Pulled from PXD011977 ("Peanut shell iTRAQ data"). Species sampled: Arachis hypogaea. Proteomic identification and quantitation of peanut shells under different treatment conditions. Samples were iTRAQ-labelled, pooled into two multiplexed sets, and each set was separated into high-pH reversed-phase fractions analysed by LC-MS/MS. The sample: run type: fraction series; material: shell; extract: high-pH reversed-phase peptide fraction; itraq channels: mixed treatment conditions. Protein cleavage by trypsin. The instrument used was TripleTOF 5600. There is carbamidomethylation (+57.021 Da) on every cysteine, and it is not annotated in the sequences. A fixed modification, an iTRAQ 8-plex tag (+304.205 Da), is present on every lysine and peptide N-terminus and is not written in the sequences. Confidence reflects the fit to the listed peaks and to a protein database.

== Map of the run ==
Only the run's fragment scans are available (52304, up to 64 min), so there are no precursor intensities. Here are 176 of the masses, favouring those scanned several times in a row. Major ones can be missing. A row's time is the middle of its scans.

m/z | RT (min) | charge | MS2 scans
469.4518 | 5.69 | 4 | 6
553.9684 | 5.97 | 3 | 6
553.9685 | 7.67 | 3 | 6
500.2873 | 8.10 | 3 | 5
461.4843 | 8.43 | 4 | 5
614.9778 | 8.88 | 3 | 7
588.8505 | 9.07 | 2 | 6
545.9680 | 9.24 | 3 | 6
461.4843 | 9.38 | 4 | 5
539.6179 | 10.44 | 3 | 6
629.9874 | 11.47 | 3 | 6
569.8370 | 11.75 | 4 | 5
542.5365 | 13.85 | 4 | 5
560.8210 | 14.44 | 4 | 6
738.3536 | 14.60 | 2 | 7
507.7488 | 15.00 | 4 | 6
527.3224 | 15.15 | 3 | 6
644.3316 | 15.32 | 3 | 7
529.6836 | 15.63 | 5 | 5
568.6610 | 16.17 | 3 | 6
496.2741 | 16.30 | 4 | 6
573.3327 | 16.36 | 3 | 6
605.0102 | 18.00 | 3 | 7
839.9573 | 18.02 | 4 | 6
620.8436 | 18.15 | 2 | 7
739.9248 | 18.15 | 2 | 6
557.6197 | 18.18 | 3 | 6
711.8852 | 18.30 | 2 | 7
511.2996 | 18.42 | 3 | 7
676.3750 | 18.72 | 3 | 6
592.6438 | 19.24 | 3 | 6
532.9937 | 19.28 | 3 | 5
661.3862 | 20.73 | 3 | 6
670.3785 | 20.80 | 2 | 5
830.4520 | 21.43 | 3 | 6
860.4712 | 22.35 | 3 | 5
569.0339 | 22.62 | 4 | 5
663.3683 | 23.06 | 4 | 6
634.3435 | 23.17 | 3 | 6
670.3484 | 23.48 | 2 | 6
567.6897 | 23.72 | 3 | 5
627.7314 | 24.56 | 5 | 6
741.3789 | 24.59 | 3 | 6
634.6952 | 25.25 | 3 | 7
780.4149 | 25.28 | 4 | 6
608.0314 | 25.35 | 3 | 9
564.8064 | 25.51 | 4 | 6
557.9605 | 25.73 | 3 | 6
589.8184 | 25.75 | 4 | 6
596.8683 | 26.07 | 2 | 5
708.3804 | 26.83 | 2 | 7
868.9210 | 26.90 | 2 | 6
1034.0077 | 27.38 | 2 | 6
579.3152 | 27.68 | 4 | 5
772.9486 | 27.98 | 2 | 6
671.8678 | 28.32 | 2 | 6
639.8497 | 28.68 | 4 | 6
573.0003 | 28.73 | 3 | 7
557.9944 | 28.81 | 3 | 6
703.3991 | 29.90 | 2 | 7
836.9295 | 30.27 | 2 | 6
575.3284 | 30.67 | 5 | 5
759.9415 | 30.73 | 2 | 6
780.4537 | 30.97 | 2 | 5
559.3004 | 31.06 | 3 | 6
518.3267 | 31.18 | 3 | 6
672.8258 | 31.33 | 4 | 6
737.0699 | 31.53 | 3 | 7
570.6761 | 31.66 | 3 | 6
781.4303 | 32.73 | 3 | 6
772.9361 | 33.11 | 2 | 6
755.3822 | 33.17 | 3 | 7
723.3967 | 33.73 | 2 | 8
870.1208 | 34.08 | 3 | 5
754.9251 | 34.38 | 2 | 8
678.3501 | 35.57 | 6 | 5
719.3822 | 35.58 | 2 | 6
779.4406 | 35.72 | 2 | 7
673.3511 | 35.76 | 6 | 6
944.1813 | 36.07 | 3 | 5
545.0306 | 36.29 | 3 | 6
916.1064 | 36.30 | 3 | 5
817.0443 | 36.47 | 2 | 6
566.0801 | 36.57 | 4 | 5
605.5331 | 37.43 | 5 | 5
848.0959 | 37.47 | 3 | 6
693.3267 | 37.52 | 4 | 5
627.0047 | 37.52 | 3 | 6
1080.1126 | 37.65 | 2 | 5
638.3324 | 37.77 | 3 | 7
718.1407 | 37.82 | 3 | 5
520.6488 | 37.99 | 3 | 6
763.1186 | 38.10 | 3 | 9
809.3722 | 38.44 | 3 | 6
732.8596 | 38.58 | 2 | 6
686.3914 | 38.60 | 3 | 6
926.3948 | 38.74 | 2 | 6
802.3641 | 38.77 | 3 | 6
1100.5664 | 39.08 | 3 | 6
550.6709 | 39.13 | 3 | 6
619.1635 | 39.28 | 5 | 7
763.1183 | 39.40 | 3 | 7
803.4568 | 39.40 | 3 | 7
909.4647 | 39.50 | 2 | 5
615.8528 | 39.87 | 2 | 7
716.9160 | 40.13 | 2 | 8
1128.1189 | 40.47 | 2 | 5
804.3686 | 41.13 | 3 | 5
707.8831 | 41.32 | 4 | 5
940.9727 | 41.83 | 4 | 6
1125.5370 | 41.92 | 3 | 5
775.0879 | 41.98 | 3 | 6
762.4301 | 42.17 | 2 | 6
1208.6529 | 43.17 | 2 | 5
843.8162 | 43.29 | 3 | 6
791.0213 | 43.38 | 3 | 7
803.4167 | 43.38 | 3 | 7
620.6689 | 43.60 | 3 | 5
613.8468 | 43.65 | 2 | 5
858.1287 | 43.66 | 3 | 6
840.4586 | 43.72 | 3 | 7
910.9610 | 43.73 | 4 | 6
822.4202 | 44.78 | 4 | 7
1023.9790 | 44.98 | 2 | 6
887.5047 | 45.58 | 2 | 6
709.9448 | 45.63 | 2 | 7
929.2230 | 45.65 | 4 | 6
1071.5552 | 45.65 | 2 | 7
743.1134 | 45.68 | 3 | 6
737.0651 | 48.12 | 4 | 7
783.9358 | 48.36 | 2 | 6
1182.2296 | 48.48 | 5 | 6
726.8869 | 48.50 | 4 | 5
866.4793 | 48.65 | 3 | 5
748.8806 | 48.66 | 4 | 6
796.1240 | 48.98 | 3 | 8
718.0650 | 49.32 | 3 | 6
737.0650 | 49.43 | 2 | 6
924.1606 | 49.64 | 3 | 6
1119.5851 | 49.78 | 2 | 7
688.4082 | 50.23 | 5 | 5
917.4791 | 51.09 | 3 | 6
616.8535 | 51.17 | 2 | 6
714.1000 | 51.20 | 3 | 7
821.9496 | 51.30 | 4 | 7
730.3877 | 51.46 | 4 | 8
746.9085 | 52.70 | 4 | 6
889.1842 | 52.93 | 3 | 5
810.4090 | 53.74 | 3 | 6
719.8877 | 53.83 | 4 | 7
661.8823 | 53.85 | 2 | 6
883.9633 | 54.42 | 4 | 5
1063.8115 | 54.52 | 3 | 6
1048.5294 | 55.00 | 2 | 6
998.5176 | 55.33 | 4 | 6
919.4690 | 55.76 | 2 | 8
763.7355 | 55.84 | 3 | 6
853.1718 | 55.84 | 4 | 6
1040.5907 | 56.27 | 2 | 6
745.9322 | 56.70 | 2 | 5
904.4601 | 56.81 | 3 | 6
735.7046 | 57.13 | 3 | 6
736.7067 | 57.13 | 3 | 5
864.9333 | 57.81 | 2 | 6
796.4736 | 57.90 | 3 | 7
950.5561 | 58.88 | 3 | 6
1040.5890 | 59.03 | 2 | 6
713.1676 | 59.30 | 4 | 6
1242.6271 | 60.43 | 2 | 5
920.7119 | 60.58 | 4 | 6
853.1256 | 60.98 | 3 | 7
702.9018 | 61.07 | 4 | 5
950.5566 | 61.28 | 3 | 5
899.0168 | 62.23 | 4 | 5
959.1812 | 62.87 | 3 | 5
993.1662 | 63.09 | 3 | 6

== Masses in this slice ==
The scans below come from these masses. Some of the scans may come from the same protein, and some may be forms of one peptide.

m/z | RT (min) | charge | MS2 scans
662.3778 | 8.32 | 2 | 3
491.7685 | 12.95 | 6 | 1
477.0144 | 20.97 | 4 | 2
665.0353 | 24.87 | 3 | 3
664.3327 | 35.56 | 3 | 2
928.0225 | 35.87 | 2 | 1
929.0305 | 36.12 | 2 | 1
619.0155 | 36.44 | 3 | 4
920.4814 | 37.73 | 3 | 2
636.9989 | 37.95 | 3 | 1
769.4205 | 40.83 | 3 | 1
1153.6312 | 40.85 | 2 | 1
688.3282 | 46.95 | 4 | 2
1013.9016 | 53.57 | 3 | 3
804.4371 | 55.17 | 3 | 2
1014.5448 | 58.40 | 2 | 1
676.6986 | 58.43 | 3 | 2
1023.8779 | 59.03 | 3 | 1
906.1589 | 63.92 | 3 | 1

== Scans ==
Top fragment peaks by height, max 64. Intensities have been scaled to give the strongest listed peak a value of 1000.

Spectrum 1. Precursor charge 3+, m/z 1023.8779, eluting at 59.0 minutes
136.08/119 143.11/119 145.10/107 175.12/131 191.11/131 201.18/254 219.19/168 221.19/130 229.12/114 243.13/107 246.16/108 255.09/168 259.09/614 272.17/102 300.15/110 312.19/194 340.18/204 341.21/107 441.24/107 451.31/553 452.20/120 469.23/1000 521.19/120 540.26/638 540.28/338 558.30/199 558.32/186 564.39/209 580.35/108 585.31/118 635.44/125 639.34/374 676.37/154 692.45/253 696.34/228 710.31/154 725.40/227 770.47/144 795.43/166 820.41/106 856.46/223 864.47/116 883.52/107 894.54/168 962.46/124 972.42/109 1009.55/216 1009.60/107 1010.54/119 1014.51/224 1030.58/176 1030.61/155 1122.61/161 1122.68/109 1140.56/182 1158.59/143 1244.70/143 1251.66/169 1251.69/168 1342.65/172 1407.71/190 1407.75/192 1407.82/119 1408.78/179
Peak assignments:
451.31: y1 +K
564.39: y2 +L
635.44: y3 +A
1009.60: y7
1158.59: b19-H2O(2+)
Assignment: VTMAETGTCHVLARTQSDATALK
Match confidence: 0.60
Protein: Cellulose synthase (Ahy_A03g013116, A0A445DUS3), if the peptide is right

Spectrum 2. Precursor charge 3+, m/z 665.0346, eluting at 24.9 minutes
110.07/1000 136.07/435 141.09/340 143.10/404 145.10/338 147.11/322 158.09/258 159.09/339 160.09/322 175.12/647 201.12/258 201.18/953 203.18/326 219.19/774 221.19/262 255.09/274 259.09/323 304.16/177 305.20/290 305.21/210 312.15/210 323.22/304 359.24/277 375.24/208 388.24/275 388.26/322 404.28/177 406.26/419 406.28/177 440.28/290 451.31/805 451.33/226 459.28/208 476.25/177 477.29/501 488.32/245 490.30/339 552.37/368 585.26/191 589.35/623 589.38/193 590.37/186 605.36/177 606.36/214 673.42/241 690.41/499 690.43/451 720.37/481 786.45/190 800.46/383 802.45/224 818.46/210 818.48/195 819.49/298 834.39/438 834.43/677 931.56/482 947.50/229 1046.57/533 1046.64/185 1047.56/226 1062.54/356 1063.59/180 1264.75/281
Peak assignments:
175.12: y1 +R
375.24: y3 +LS
488.32: y4 +I
690.41: y6 +TT
818.48: y7 +Q
931.56: y8 +L
1046.57: y9 +D
406.26: b1 +T
477.29: b2 +A
605.36: b3 +Q
834.43: b5 +DN
947.50: b6 +I
1062.54: b7 +D
158.09: y1-NH3
800.46: y7-H2O
459.28: b2-H2O
Assignment: TAQDNIDLQTTILSR
Match confidence: 0.99
Protein: DNA replication licensing factor MCM5 (Ahy_A01g001332, A0A445EN43)

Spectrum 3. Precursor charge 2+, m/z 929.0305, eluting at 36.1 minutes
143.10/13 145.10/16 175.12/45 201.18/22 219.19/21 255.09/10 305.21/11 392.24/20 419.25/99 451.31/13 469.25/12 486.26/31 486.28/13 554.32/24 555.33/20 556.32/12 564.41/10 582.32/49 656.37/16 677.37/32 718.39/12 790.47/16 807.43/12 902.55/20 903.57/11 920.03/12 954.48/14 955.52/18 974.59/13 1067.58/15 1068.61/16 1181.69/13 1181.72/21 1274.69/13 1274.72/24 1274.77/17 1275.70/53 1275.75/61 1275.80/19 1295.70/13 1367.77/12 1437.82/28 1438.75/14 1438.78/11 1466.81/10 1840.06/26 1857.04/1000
Peak assignments:
175.12: y1 +R
419.25: b1 +N
582.32: b2 +Y
807.43: b4 +PQ
954.48: b5 +F
1067.58: b6 +L
554.32: a2
305.21: tag ion
Assignment: NYPQFLAGSVSLVR isolated at M+2
Match confidence: 0.80
Protein: Cupin type-1 domain-containing protein (Ahy_B03g068481, A0A445AA44), if the peptide is right

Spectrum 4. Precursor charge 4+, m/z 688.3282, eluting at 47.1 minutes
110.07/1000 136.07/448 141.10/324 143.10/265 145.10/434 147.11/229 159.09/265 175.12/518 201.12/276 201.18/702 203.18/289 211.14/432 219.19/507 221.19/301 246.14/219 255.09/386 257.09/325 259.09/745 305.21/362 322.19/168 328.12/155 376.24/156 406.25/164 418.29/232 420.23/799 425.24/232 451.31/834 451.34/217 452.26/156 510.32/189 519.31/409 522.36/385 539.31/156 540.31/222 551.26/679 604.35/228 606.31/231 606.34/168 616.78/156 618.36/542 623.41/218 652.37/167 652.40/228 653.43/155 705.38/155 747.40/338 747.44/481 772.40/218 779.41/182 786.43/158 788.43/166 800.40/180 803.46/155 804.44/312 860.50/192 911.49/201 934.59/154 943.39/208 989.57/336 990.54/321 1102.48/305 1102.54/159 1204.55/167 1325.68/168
Peak assignments:
451.31: y1 +K
522.36: y2 +A
623.41: y3 +T
606.31: b2 +WD
800.40: b4 +GH
551.26: b6(2+) +WD
616.78: b7(2+) +M
943.39: b12(2+)
110.07: Imm-H
Assignment: WDGHWDMFFDEDLETAK
Match confidence: 0.99
Protein: Cupin type-2 domain-containing protein (Ahy_A06g027487, A0A445CNY5)

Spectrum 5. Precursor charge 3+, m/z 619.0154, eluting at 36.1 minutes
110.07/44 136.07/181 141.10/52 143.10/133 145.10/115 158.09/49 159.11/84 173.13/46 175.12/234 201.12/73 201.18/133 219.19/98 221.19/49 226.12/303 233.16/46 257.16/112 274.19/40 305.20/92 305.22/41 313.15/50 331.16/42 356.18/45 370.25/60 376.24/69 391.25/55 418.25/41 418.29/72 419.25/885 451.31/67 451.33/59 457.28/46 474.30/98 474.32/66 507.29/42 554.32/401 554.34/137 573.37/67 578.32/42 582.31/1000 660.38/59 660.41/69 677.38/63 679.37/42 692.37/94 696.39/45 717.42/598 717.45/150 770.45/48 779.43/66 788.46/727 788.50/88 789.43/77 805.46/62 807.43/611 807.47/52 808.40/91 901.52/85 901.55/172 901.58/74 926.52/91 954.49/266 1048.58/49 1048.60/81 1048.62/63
Peak assignments:
175.12: y1 +R
274.19: y2 +V
474.30: y4 +SL
573.37: y5 +V
660.41: y6 +S
717.42: y7 +G
788.46: y8 +A
901.55: y9 +L
1048.62: y10 +F
419.25: b1 +N
582.31: b2 +Y
679.37: b3 +P
807.43: b4 +Q
954.49: b5 +F
158.09: y1-NH3
257.16: y2-NH3
370.25: y3-NH3
457.28: y4-NH3
770.45: y8-H2O
789.43: b4-H2O
554.32: a2
779.43: a4
173.13: int. SL-CO
201.12: int. SL
226.12: int. PQ
331.16: int. GSVS
136.07: Imm-Y
Assignment: NYPQFLAGSVSLVR
Match confidence: 0.99
Protein: Cupin type-1 domain-containing protein (Ahy_B03g068481, A0A445AA44)

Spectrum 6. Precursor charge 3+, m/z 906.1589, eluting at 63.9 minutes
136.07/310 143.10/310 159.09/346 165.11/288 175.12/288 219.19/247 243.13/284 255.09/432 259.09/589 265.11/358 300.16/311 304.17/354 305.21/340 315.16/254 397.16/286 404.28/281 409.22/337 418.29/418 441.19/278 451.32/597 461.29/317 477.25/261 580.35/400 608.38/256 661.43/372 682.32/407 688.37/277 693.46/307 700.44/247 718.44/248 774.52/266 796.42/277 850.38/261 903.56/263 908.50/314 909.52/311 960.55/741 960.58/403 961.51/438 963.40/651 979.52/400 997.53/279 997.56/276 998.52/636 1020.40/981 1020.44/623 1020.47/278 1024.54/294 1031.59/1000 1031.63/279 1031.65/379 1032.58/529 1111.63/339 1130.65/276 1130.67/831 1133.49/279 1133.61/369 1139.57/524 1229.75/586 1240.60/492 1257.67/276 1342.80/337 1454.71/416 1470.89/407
Peak assignments:
175.12: y1 +R
963.40: y9
1020.44: y10 +G
1133.49: y11 +L
661.43: b4
774.52: b5 +L
903.56: b6 +E
960.55: b7 +G
1031.59: b8 +A
1130.67: b9 +V
1229.75: b10 +V
1342.80: b11 +L
1470.89: b13 +GA
300.16: int. LEG
305.21: tag ion
Assignment: TAALLEGAVVLGAILGGGSDDEVER
Match confidence: 0.99
Protein: Geranylgeranyl pyrophosphate synthase (Ahy_B02g060269, A0A445AI44)

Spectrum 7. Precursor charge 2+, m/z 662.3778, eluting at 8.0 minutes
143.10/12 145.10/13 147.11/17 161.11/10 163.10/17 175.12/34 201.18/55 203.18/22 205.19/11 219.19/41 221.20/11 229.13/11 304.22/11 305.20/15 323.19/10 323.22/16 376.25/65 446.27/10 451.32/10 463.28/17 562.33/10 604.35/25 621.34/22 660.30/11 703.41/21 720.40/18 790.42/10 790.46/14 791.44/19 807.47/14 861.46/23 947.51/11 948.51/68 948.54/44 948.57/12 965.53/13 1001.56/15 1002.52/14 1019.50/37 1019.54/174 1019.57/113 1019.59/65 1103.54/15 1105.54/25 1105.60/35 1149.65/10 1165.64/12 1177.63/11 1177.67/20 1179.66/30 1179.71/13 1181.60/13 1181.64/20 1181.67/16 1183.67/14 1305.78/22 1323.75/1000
Peak assignments:
175.12: y1 +R
446.27: y4 +SIA
604.35: y6 +SA
703.41: y7 +V
861.46: y9 +AS
948.51: y10 +S
376.25: b1 +A
463.28: b2 +S
621.34: b4 +AS
965.53: b8
1149.65: b10 +IA
229.13: y2-NH3
947.51: b8-H2O
1323.75: parent
Assignment: ASASVSASIAR
Match confidence: 0.90
Protein: 3-hydroxybutyryl-CoA dehydrogenase (Ahy_A03g014618, A0A445DYE4)

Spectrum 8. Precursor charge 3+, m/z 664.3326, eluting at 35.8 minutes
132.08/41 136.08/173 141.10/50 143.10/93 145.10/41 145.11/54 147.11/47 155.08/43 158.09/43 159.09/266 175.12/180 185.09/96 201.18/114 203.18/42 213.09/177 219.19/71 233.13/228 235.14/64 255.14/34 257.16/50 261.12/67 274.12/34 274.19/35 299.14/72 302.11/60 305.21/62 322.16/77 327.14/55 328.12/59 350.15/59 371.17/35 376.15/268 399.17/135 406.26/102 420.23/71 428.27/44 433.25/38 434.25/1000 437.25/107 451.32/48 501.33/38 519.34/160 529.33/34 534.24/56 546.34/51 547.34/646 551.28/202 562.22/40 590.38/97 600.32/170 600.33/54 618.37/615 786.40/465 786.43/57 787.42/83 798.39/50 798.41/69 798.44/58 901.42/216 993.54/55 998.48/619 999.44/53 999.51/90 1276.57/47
Peak assignments:
175.12: y1 +R
274.19: y2 +V
437.25: y3 +Y
600.32: y4 +Y
786.40: y5 +W
901.42: y6 +D
998.48: y7 +P
1276.57: y9 +YD
434.25: b1 +E
547.34: b2 +L
618.37: b3 +A
158.09: y1-NH3
257.16: y2-NH3
529.33: b2-H2O
406.26: a1
519.34: a2
590.38: a3
185.09: int. DP-CO
213.09: int. DP
233.13: int. PY-CO
261.12: int. PY
299.14: int. YY-CO
322.16: int. WY-CO
327.14: int. YY
328.12: int. DPD
350.15: int. WY
376.15: int. PYD
399.17: int. PDW
136.08: Imm-Y
159.09: Imm-W
Assignment: ELAPYDPDWYYVR
Match confidence: 0.99
Protein: a variant or close relative of 40S ribosomal protein (Ahy_A04g017240, A0A445DAE7)

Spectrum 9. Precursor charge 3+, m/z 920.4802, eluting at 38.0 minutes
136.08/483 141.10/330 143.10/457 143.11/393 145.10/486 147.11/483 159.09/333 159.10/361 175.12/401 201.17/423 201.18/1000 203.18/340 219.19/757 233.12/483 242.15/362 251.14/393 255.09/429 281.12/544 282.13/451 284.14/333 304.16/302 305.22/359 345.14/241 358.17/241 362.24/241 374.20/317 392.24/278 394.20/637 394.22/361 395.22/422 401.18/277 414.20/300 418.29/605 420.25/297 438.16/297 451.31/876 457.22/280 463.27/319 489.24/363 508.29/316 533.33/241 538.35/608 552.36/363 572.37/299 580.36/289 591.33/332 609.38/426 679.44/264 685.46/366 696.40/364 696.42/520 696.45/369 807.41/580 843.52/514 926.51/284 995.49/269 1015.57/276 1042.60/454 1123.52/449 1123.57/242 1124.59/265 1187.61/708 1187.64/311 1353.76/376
Peak assignments:
451.31: y1 +K
552.36: y2 +T
1353.76: y9
392.24: b1 +S
463.27: b2 +A
591.33: b3 +Q
807.41: b5 +TD
995.49: b7 +ST
1123.57: b8 +Q
136.08: Imm-Y
159.09: Imm-W
Assignment: SAQTDSTQPWPYLDEALTK
Match confidence: 0.90
Protein: Longin domain-containing protein (Ahy_A03g014561, A0A445DY11)

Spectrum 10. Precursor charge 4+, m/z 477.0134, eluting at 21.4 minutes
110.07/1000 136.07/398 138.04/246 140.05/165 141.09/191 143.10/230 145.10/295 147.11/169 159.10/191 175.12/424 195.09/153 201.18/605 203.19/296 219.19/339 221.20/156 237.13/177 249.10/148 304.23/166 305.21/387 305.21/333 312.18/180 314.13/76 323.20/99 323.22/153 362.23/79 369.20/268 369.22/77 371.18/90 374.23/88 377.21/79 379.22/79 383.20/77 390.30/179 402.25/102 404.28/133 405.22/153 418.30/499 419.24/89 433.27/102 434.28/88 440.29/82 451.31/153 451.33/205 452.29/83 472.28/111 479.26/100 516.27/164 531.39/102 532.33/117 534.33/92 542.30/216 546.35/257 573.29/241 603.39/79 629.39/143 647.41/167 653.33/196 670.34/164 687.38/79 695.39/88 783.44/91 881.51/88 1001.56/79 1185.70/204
Peak assignments:
175.12: y1 +R
312.18: y2 +H
369.20: y3 +G
516.27: y4 +F
573.29: y5 +G
433.27: b1 +Q
534.33: b2 +T
647.41: b3 +L
402.25: b4(2+) +R
1185.70: b8
695.39: b10(2+) +FG
629.39: b3-H2O
110.07: Imm-H
Assignment: QTLRPLGDFGFGHR
Match confidence: 0.99
Protein: Mce/MlaD domain-containing protein (Ahy_A07g031539, A0A445C4C4)

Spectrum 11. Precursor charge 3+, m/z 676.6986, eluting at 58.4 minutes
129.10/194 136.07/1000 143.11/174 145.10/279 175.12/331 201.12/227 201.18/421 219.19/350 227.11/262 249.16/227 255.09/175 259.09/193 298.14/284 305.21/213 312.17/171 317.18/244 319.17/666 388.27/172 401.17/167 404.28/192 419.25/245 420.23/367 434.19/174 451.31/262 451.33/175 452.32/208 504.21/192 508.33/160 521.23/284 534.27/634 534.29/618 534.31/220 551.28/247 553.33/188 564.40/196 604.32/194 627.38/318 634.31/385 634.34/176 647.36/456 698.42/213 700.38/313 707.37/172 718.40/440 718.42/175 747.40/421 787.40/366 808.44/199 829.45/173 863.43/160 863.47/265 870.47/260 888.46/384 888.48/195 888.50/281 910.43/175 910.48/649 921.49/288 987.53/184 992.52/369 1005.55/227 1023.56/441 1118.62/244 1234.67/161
Peak assignments:
175.12: y1 +R
319.17: y3 +GS
434.19: y4 +D
521.23: y5 +S
634.31: y6 +I
747.40: y7 +L
910.48: y8 +Y
1023.56: y9 +I
419.25: b1 +N
534.29: b2 +D
647.36: b3 +L
718.40: b4 +A
1005.55: b7 +STV
1118.62: b8 +I
504.21: y5-NH3
700.38: b4-H2O
888.48: b6-H2O
987.53: b7-H2O
201.12: int. TV
136.07: Imm-Y
Assignment: NDLASTVIYLISDGSR
Match confidence: 0.99
Protein: Uncharacterized protein (Ahy_A06g030169, A0A445CVG4)

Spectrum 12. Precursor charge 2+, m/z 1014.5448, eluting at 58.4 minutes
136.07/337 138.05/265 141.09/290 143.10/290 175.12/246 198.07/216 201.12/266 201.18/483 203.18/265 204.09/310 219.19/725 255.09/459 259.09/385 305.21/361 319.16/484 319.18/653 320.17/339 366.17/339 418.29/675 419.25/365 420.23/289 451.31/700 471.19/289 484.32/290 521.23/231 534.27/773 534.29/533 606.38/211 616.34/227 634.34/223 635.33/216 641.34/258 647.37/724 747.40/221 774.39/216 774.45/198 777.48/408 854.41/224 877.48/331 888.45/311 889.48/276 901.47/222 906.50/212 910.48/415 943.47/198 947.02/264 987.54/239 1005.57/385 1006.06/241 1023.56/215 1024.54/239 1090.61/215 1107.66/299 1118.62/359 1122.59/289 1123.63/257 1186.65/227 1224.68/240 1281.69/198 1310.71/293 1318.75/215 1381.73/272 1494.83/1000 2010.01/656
The same neutral mass as scan 11, at another charge and at about the same time. The peaks in common include scan 11's b3, b8, y1, y3, y5, y7, y8 and y9.
Peak assignments:
175.12: y1 +R
319.18: y3 +GS
521.23: y5 +SD
747.40: y7 +LI
910.48: y8 +Y
1023.56: y9 +I
1310.71: y12 +STV
1381.73: y13 +A
1494.83: y14 +L
419.25: b1 +N
647.37: b3 +DL
906.50: b6 +AST
1118.62: b8 +VI
1281.69: b9 +Y
987.54: b7-H2O
Assignment: NDLASTVIYLISDGSR
Match confidence: 0.99
Protein: Uncharacterized protein (Ahy_A06g030169, A0A445CVG4)

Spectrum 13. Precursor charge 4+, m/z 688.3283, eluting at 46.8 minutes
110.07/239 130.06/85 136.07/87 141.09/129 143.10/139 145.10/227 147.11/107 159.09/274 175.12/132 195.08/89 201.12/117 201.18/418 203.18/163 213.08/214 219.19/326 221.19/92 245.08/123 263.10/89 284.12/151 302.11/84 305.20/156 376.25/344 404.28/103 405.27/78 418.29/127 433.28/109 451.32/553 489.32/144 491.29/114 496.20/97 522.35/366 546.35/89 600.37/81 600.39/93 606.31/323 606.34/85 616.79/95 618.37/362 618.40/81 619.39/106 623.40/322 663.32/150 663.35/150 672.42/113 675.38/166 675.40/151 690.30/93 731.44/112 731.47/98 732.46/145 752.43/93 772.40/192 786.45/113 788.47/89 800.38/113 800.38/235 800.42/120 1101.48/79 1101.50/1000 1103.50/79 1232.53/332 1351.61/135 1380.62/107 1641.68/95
The same precursor as scan 4 and at about the same time. The peaks in common include scan 4's b2, b4, y1, y2 and y3.
Peak assignments:
451.32: y1 +K
522.35: y2 +A
623.40: y3 +T
752.43: y4 +E
491.29: b1 +W
606.31: b2 +D
663.35: b3 +G
800.38: b4 +H
1101.50: b6 +WD
1232.53: b7 +M
690.30: b8(2+) +F
1641.68: b10 +FD
772.40: a4
110.07: Imm-H
159.09: Imm-W
Assignment: WDGHWDMFFDEDLETAK
Match confidence: 0.99
Protein: Cupin type-2 domain-containing protein (Ahy_A06g027487, A0A445CNY5)

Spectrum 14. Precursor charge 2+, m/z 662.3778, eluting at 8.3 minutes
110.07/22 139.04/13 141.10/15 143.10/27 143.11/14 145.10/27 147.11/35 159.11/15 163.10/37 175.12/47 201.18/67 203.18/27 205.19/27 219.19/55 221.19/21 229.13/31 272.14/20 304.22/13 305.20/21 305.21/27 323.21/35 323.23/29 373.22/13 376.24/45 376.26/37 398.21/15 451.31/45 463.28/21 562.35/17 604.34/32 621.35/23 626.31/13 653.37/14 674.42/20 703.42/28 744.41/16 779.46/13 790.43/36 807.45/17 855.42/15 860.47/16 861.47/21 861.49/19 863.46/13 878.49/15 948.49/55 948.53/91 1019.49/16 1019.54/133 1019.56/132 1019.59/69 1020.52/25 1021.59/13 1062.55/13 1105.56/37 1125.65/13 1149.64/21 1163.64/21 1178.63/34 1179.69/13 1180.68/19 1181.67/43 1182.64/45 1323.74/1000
Same precursor as scan 7 and at about the same time. Recurring here: that scan's b1, b2, b4, b10, y1, y6, y9 and y10.
Peak assignments:
175.12: y1 +R
604.34: y6
790.43: y8 +SV
861.47: y9 +A
948.49: y10 +S
376.24: b1 +A
463.28: b2 +S
621.35: b4 +AS
807.45: b6 +VS
878.49: b7 +A
1149.64: b10 +SIA
229.13: y2-NH3
860.47: b7-H2O
653.37: parent-H2O(2+)
1323.74: parent
Assignment: ASASVSASIAR
Match confidence: 0.90
Protein: 3-hydroxybutyryl-CoA dehydrogenase (Ahy_A03g014618, A0A445DYE4)

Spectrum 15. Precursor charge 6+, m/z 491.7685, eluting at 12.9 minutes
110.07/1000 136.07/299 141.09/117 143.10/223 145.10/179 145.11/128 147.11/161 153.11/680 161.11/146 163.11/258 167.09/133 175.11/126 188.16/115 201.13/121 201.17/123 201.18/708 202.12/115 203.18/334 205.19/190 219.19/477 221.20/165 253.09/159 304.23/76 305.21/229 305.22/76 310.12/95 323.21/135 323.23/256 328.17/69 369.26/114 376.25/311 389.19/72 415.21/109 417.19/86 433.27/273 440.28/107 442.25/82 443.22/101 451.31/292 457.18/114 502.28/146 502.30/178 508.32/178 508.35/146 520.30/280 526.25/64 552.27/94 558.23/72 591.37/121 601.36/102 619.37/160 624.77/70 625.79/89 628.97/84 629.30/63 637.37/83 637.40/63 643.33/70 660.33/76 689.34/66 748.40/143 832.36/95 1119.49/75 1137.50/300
Peak assignments:
451.31: y1 +K
508.35: y2 +G
637.37: y3 +E
376.25: b1 +A
433.27: b2 +G
520.30: b3 +S
619.37: b4 +V
748.40: b5 +E
628.97: b15(3+)
502.30: b3-H2O
601.36: b4-H2O
457.18: int. FGHD
110.07: Imm-H
Assignment: AGSVEPAHHHTFGHDLVVIEGK
Match confidence: 0.90
Protein: Cupin type-2 domain-containing protein (Ahy_A06g027487, A0A445CNY5)

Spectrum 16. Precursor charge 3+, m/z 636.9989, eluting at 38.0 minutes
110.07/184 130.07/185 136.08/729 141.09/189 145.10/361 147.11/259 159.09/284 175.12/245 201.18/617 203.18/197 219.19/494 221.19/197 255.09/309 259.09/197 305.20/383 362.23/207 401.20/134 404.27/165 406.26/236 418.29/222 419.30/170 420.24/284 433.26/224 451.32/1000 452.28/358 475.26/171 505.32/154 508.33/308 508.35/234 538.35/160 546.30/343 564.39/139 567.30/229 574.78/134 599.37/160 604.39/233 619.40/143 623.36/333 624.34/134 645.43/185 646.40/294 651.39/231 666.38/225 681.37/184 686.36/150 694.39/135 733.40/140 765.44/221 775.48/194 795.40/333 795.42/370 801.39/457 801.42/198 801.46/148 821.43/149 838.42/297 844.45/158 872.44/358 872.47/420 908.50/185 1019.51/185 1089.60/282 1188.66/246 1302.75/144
Peak assignments:
175.12: y1 +R
475.26: y5
546.30: y6 +A
838.42: y8 +YE
420.24: b1 +D
567.30: b2 +F
666.38: b3 +V
795.42: b4 +E
908.50: b5 +L
136.08: Imm-Y
Assignment: DFVELYYEAGSGVR
Match confidence: 0.90
Protein: Cns1/TTC4 wheel domain-containing protein (Ahy_A08g040460, A0A445BZZ8)

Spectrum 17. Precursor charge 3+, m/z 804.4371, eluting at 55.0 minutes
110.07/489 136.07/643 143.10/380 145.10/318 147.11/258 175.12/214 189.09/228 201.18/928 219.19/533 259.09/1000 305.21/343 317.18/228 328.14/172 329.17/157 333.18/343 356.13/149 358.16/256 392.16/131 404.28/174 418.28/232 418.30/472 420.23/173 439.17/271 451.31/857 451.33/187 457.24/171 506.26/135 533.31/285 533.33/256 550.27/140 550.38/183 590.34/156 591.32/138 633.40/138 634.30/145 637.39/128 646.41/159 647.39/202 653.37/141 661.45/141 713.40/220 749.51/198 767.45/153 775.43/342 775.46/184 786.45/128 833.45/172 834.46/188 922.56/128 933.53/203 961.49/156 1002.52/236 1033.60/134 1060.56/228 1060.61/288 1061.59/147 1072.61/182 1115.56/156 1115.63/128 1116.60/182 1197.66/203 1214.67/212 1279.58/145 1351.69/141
Peak assignments:
175.12: y1 +R
786.45: y7
1002.52: y9 +SE
1214.67: y11 +VL
1351.69: y12 +H
418.30: b1 +I
533.33: b2 +D
646.41: b3 +I
775.46: b4 +E
1060.61: b6 +WV
1197.66: b7 +H
590.34: b7-H2O(2+)
961.49: b14-H2O(2+)
110.07: Imm-H
Assignment: IDIEWVHVLSEGWASPLR
Match confidence: 0.80
Other candidates: IDIEWVHVISEGWASPLR (prob. 0.10)
Protein: sulfate adenylyltransferase (Ahy_A09g042412, A0A445BFS0)

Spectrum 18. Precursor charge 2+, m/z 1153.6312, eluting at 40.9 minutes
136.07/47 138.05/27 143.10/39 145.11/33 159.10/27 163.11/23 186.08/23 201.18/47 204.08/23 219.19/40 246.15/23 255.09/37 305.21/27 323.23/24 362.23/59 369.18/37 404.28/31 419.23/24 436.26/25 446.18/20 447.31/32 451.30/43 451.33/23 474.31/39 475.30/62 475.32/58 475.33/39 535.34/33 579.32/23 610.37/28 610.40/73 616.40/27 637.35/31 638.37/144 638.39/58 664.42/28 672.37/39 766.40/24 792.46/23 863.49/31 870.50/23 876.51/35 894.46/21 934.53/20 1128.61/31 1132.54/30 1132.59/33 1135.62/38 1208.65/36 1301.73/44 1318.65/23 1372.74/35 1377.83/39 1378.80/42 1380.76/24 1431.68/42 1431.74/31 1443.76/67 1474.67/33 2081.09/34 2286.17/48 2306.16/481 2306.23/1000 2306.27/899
Peak assignments:
870.50: y8
1372.74: y14
1443.76: y15 +A
475.32: b2 +GL
638.39: b3 +Y
792.46: b5 +PG
863.49: b6 +A
934.53: b7 +A
610.40: a3
2306.27: parent
Assignment: GLYPGAAAGAATMAGVQQLVR
Match confidence: 0.90
Protein: Uncharacterized protein (Ahy_A06g030169, A0A445CVG4)

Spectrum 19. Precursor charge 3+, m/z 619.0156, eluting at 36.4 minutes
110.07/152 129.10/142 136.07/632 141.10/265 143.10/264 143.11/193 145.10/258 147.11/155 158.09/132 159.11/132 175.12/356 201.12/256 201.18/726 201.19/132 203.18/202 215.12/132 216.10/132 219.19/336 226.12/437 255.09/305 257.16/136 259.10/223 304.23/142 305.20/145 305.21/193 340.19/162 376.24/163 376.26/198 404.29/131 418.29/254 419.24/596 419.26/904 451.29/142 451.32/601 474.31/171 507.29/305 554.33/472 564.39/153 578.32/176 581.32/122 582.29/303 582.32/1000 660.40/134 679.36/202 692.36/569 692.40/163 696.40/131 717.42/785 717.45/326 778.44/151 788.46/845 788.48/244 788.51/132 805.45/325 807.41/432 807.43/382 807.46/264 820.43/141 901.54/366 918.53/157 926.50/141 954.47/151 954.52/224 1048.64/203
The same precursor as scan 5 and at about the same time. Shared peaks include scan 5's b4, b5, y1, y4, y6, y7, y8 and y9.
Peak assignments:
175.12: y1 +R
474.31: y4 +SLV
660.40: y6 +SV
717.42: y7 +G
788.46: y8 +A
901.54: y9 +L
419.26: b1 +N
582.32: b2 +Y
679.36: b3 +P
807.43: b4 +Q
954.52: b5 +F
158.09: y1-NH3
257.16: y2-NH3
554.33: a2
926.50: a5
216.10: int. AGS
136.07: Imm-Y
Assignment: NYPQFLAGSVSLVR
Match confidence: 0.99
Protein: Cupin type-1 domain-containing protein (Ahy_B03g068481, A0A445AA44)

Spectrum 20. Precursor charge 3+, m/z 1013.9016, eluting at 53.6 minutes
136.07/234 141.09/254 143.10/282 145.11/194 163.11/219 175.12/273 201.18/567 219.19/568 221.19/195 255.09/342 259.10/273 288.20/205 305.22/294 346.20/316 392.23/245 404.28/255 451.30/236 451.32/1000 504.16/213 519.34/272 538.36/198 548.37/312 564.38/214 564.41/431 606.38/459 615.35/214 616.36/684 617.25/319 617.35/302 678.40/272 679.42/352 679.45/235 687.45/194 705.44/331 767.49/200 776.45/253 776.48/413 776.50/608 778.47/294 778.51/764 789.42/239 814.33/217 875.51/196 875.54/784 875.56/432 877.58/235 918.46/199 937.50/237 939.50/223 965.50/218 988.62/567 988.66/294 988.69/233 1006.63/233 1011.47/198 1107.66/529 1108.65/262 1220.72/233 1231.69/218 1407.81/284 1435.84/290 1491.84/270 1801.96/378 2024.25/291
Peak assignments: none made
Assignment: not identified

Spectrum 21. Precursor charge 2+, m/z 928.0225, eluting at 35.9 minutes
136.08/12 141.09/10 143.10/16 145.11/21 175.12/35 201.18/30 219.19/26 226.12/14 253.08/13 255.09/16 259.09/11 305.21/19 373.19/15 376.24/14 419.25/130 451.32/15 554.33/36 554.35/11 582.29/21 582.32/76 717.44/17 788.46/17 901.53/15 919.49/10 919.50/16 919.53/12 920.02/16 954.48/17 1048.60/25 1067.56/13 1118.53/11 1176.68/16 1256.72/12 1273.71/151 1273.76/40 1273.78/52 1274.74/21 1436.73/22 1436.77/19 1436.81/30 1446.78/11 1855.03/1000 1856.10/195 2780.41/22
Same neutral mass as scan 19, at another charge. Shared peaks include that scan's b1, b2, y1, y8 and y9.
Peak assignments:
175.12: y1 +R
717.44: y7
788.46: y8 +A
901.53: y9 +L
1048.60: y10 +F
1176.68: y11 +Q
1273.71: y12 +P
1436.81: y13 +Y
419.25: b1 +N
582.32: b2 +Y
954.48: b5 +PQF
1067.56: b6 +L
1256.72: y12-NH3
554.33: a2
919.50: parent-NH3(2+)
136.08: Imm-Y
305.21: tag ion
Assignment: NYPQFLAGSVSLVR
Match confidence: 0.99
Protein: Cupin type-1 domain-containing protein (Ahy_B03g068481, A0A445AA44)

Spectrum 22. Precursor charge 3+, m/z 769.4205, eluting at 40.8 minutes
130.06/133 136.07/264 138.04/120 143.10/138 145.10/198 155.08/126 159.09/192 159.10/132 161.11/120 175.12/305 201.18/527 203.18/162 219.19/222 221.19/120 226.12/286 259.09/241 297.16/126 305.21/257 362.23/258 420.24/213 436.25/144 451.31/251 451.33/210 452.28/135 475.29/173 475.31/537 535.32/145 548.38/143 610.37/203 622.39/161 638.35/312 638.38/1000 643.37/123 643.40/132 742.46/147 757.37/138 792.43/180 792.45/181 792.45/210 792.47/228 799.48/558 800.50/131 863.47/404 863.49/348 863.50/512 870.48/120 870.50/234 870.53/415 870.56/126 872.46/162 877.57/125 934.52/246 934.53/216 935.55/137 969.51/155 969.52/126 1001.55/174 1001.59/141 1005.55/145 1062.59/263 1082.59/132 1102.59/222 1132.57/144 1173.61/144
The same neutral mass as scan 18, at another charge and at about the same time. Shared peaks include that scan's b2, b3, b5, b6 and b7.
Peak assignments:
175.12: y1 +R
742.46: y6
799.48: y7 +G
870.53: y8 +A
1001.55: y9 +M
1102.59: y10 +T
362.23: b1 +G
475.31: b2 +L
638.38: b3 +Y
792.45: b5 +PG
863.49: b6 +A
934.53: b7 +A
1005.55: b8 +A
1062.59: b9 +G
610.37: a3
226.12: int. PGA
136.07: Imm-Y
305.21: tag ion
Assignment: GLYPGAAAGAATMAGVQQLVR
Match confidence: 0.99
Protein: Uncharacterized protein (Ahy_A06g030169, A0A445CVG4)

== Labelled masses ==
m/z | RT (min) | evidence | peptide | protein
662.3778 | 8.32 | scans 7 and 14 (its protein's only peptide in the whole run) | ASASVSASIAR | 3-hydroxybutyryl-CoA dehydrogenase (A0A445DYE4) (rests on one peptide)
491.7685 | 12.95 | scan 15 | AGSVEPAHHHTFGHDLVVIEGK | Cupin type-2 domain-containing protein (A0A445CNY5)
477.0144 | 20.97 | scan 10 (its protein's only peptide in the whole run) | QTLRPLGDFGFGHR | Mce/MlaD domain-containing protein (A0A445C4C4) (rests on one peptide)
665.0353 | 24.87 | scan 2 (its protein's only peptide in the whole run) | TAQDNIDLQTTILSR | DNA replication licensing factor MCM5 (A0A445EN43) (rests on one peptide)
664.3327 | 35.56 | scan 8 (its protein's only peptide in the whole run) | ELAPYDPDWYYVR | a variant or close relative of 40S ribosomal protein (A0A445DAE7) (rests on one peptide)
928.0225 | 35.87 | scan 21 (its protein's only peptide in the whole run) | NYPQFLAGSVSLVR | Cupin type-1 domain-containing protein (A0A445AA44) (rests on one peptide)
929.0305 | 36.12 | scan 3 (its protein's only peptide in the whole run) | NYPQFLAGSVSLVR isolated at M+2 (uncertain) | Cupin type-1 domain-containing protein (A0A445AA44), if the peptide is right (rests on one peptide)
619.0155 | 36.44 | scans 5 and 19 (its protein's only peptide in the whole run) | NYPQFLAGSVSLVR | Cupin type-1 domain-containing protein (A0A445AA44) (rests on one peptide)
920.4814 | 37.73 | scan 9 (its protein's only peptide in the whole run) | SAQTDSTQPWPYLDEALTK | Longin domain-containing protein (A0A445DY11) (rests on one peptide)
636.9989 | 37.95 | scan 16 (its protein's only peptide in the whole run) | DFVELYYEAGSGVR | Cns1/TTC4 wheel domain-containing protein (A0A445BZZ8) (rests on one peptide)
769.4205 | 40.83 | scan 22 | GLYPGAAAGAATMAGVQQLVR | Uncharacterized protein (A0A445CVG4)
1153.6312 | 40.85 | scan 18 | GLYPGAAAGAATMAGVQQLVR | Uncharacterized protein (A0A445CVG4)
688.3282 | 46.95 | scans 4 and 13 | WDGHWDMFFDEDLETAK | Cupin type-2 domain-containing protein (A0A445CNY5)
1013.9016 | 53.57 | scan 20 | unknown | -
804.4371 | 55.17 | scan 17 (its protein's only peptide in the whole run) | IDIEWVHVLSEGWASPLR (I or L uncertain) | sulfate adenylyltransferase (A0A445BFS0) (rests on one peptide)
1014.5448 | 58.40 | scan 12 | NDLASTVIYLISDGSR | Uncharacterized protein (A0A445CVG4)
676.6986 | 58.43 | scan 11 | NDLASTVIYLISDGSR | Uncharacterized protein (A0A445CVG4)
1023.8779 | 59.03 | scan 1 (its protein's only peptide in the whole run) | VTMAETGTCHVLARTQSDATALK (uncertain) | Cellulose synthase (A0A445DUS3), if the peptide is right (rests on one peptide)
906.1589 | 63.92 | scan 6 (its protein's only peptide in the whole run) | TAALLEGAVVLGAILGGGSDDEVER | Geranylgeranyl pyrophosphate synthase (A0A445AI44) (rests on one peptide)

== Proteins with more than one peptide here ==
- Scans 4, 13 and 15: 2 peptides of Cupin type-2 domain-containing protein (Ahy_A06g027487, A0A445CNY5). These scans cover residues 218-239 and 281-297 of its 306 residues.
- Scans 11, 12, 18 and 22: 2 peptides of Uncharacterized protein (Ahy_A06g030169, A0A445CVG4). These scans cover residues 158-178 and 231-246 of its 270 residues.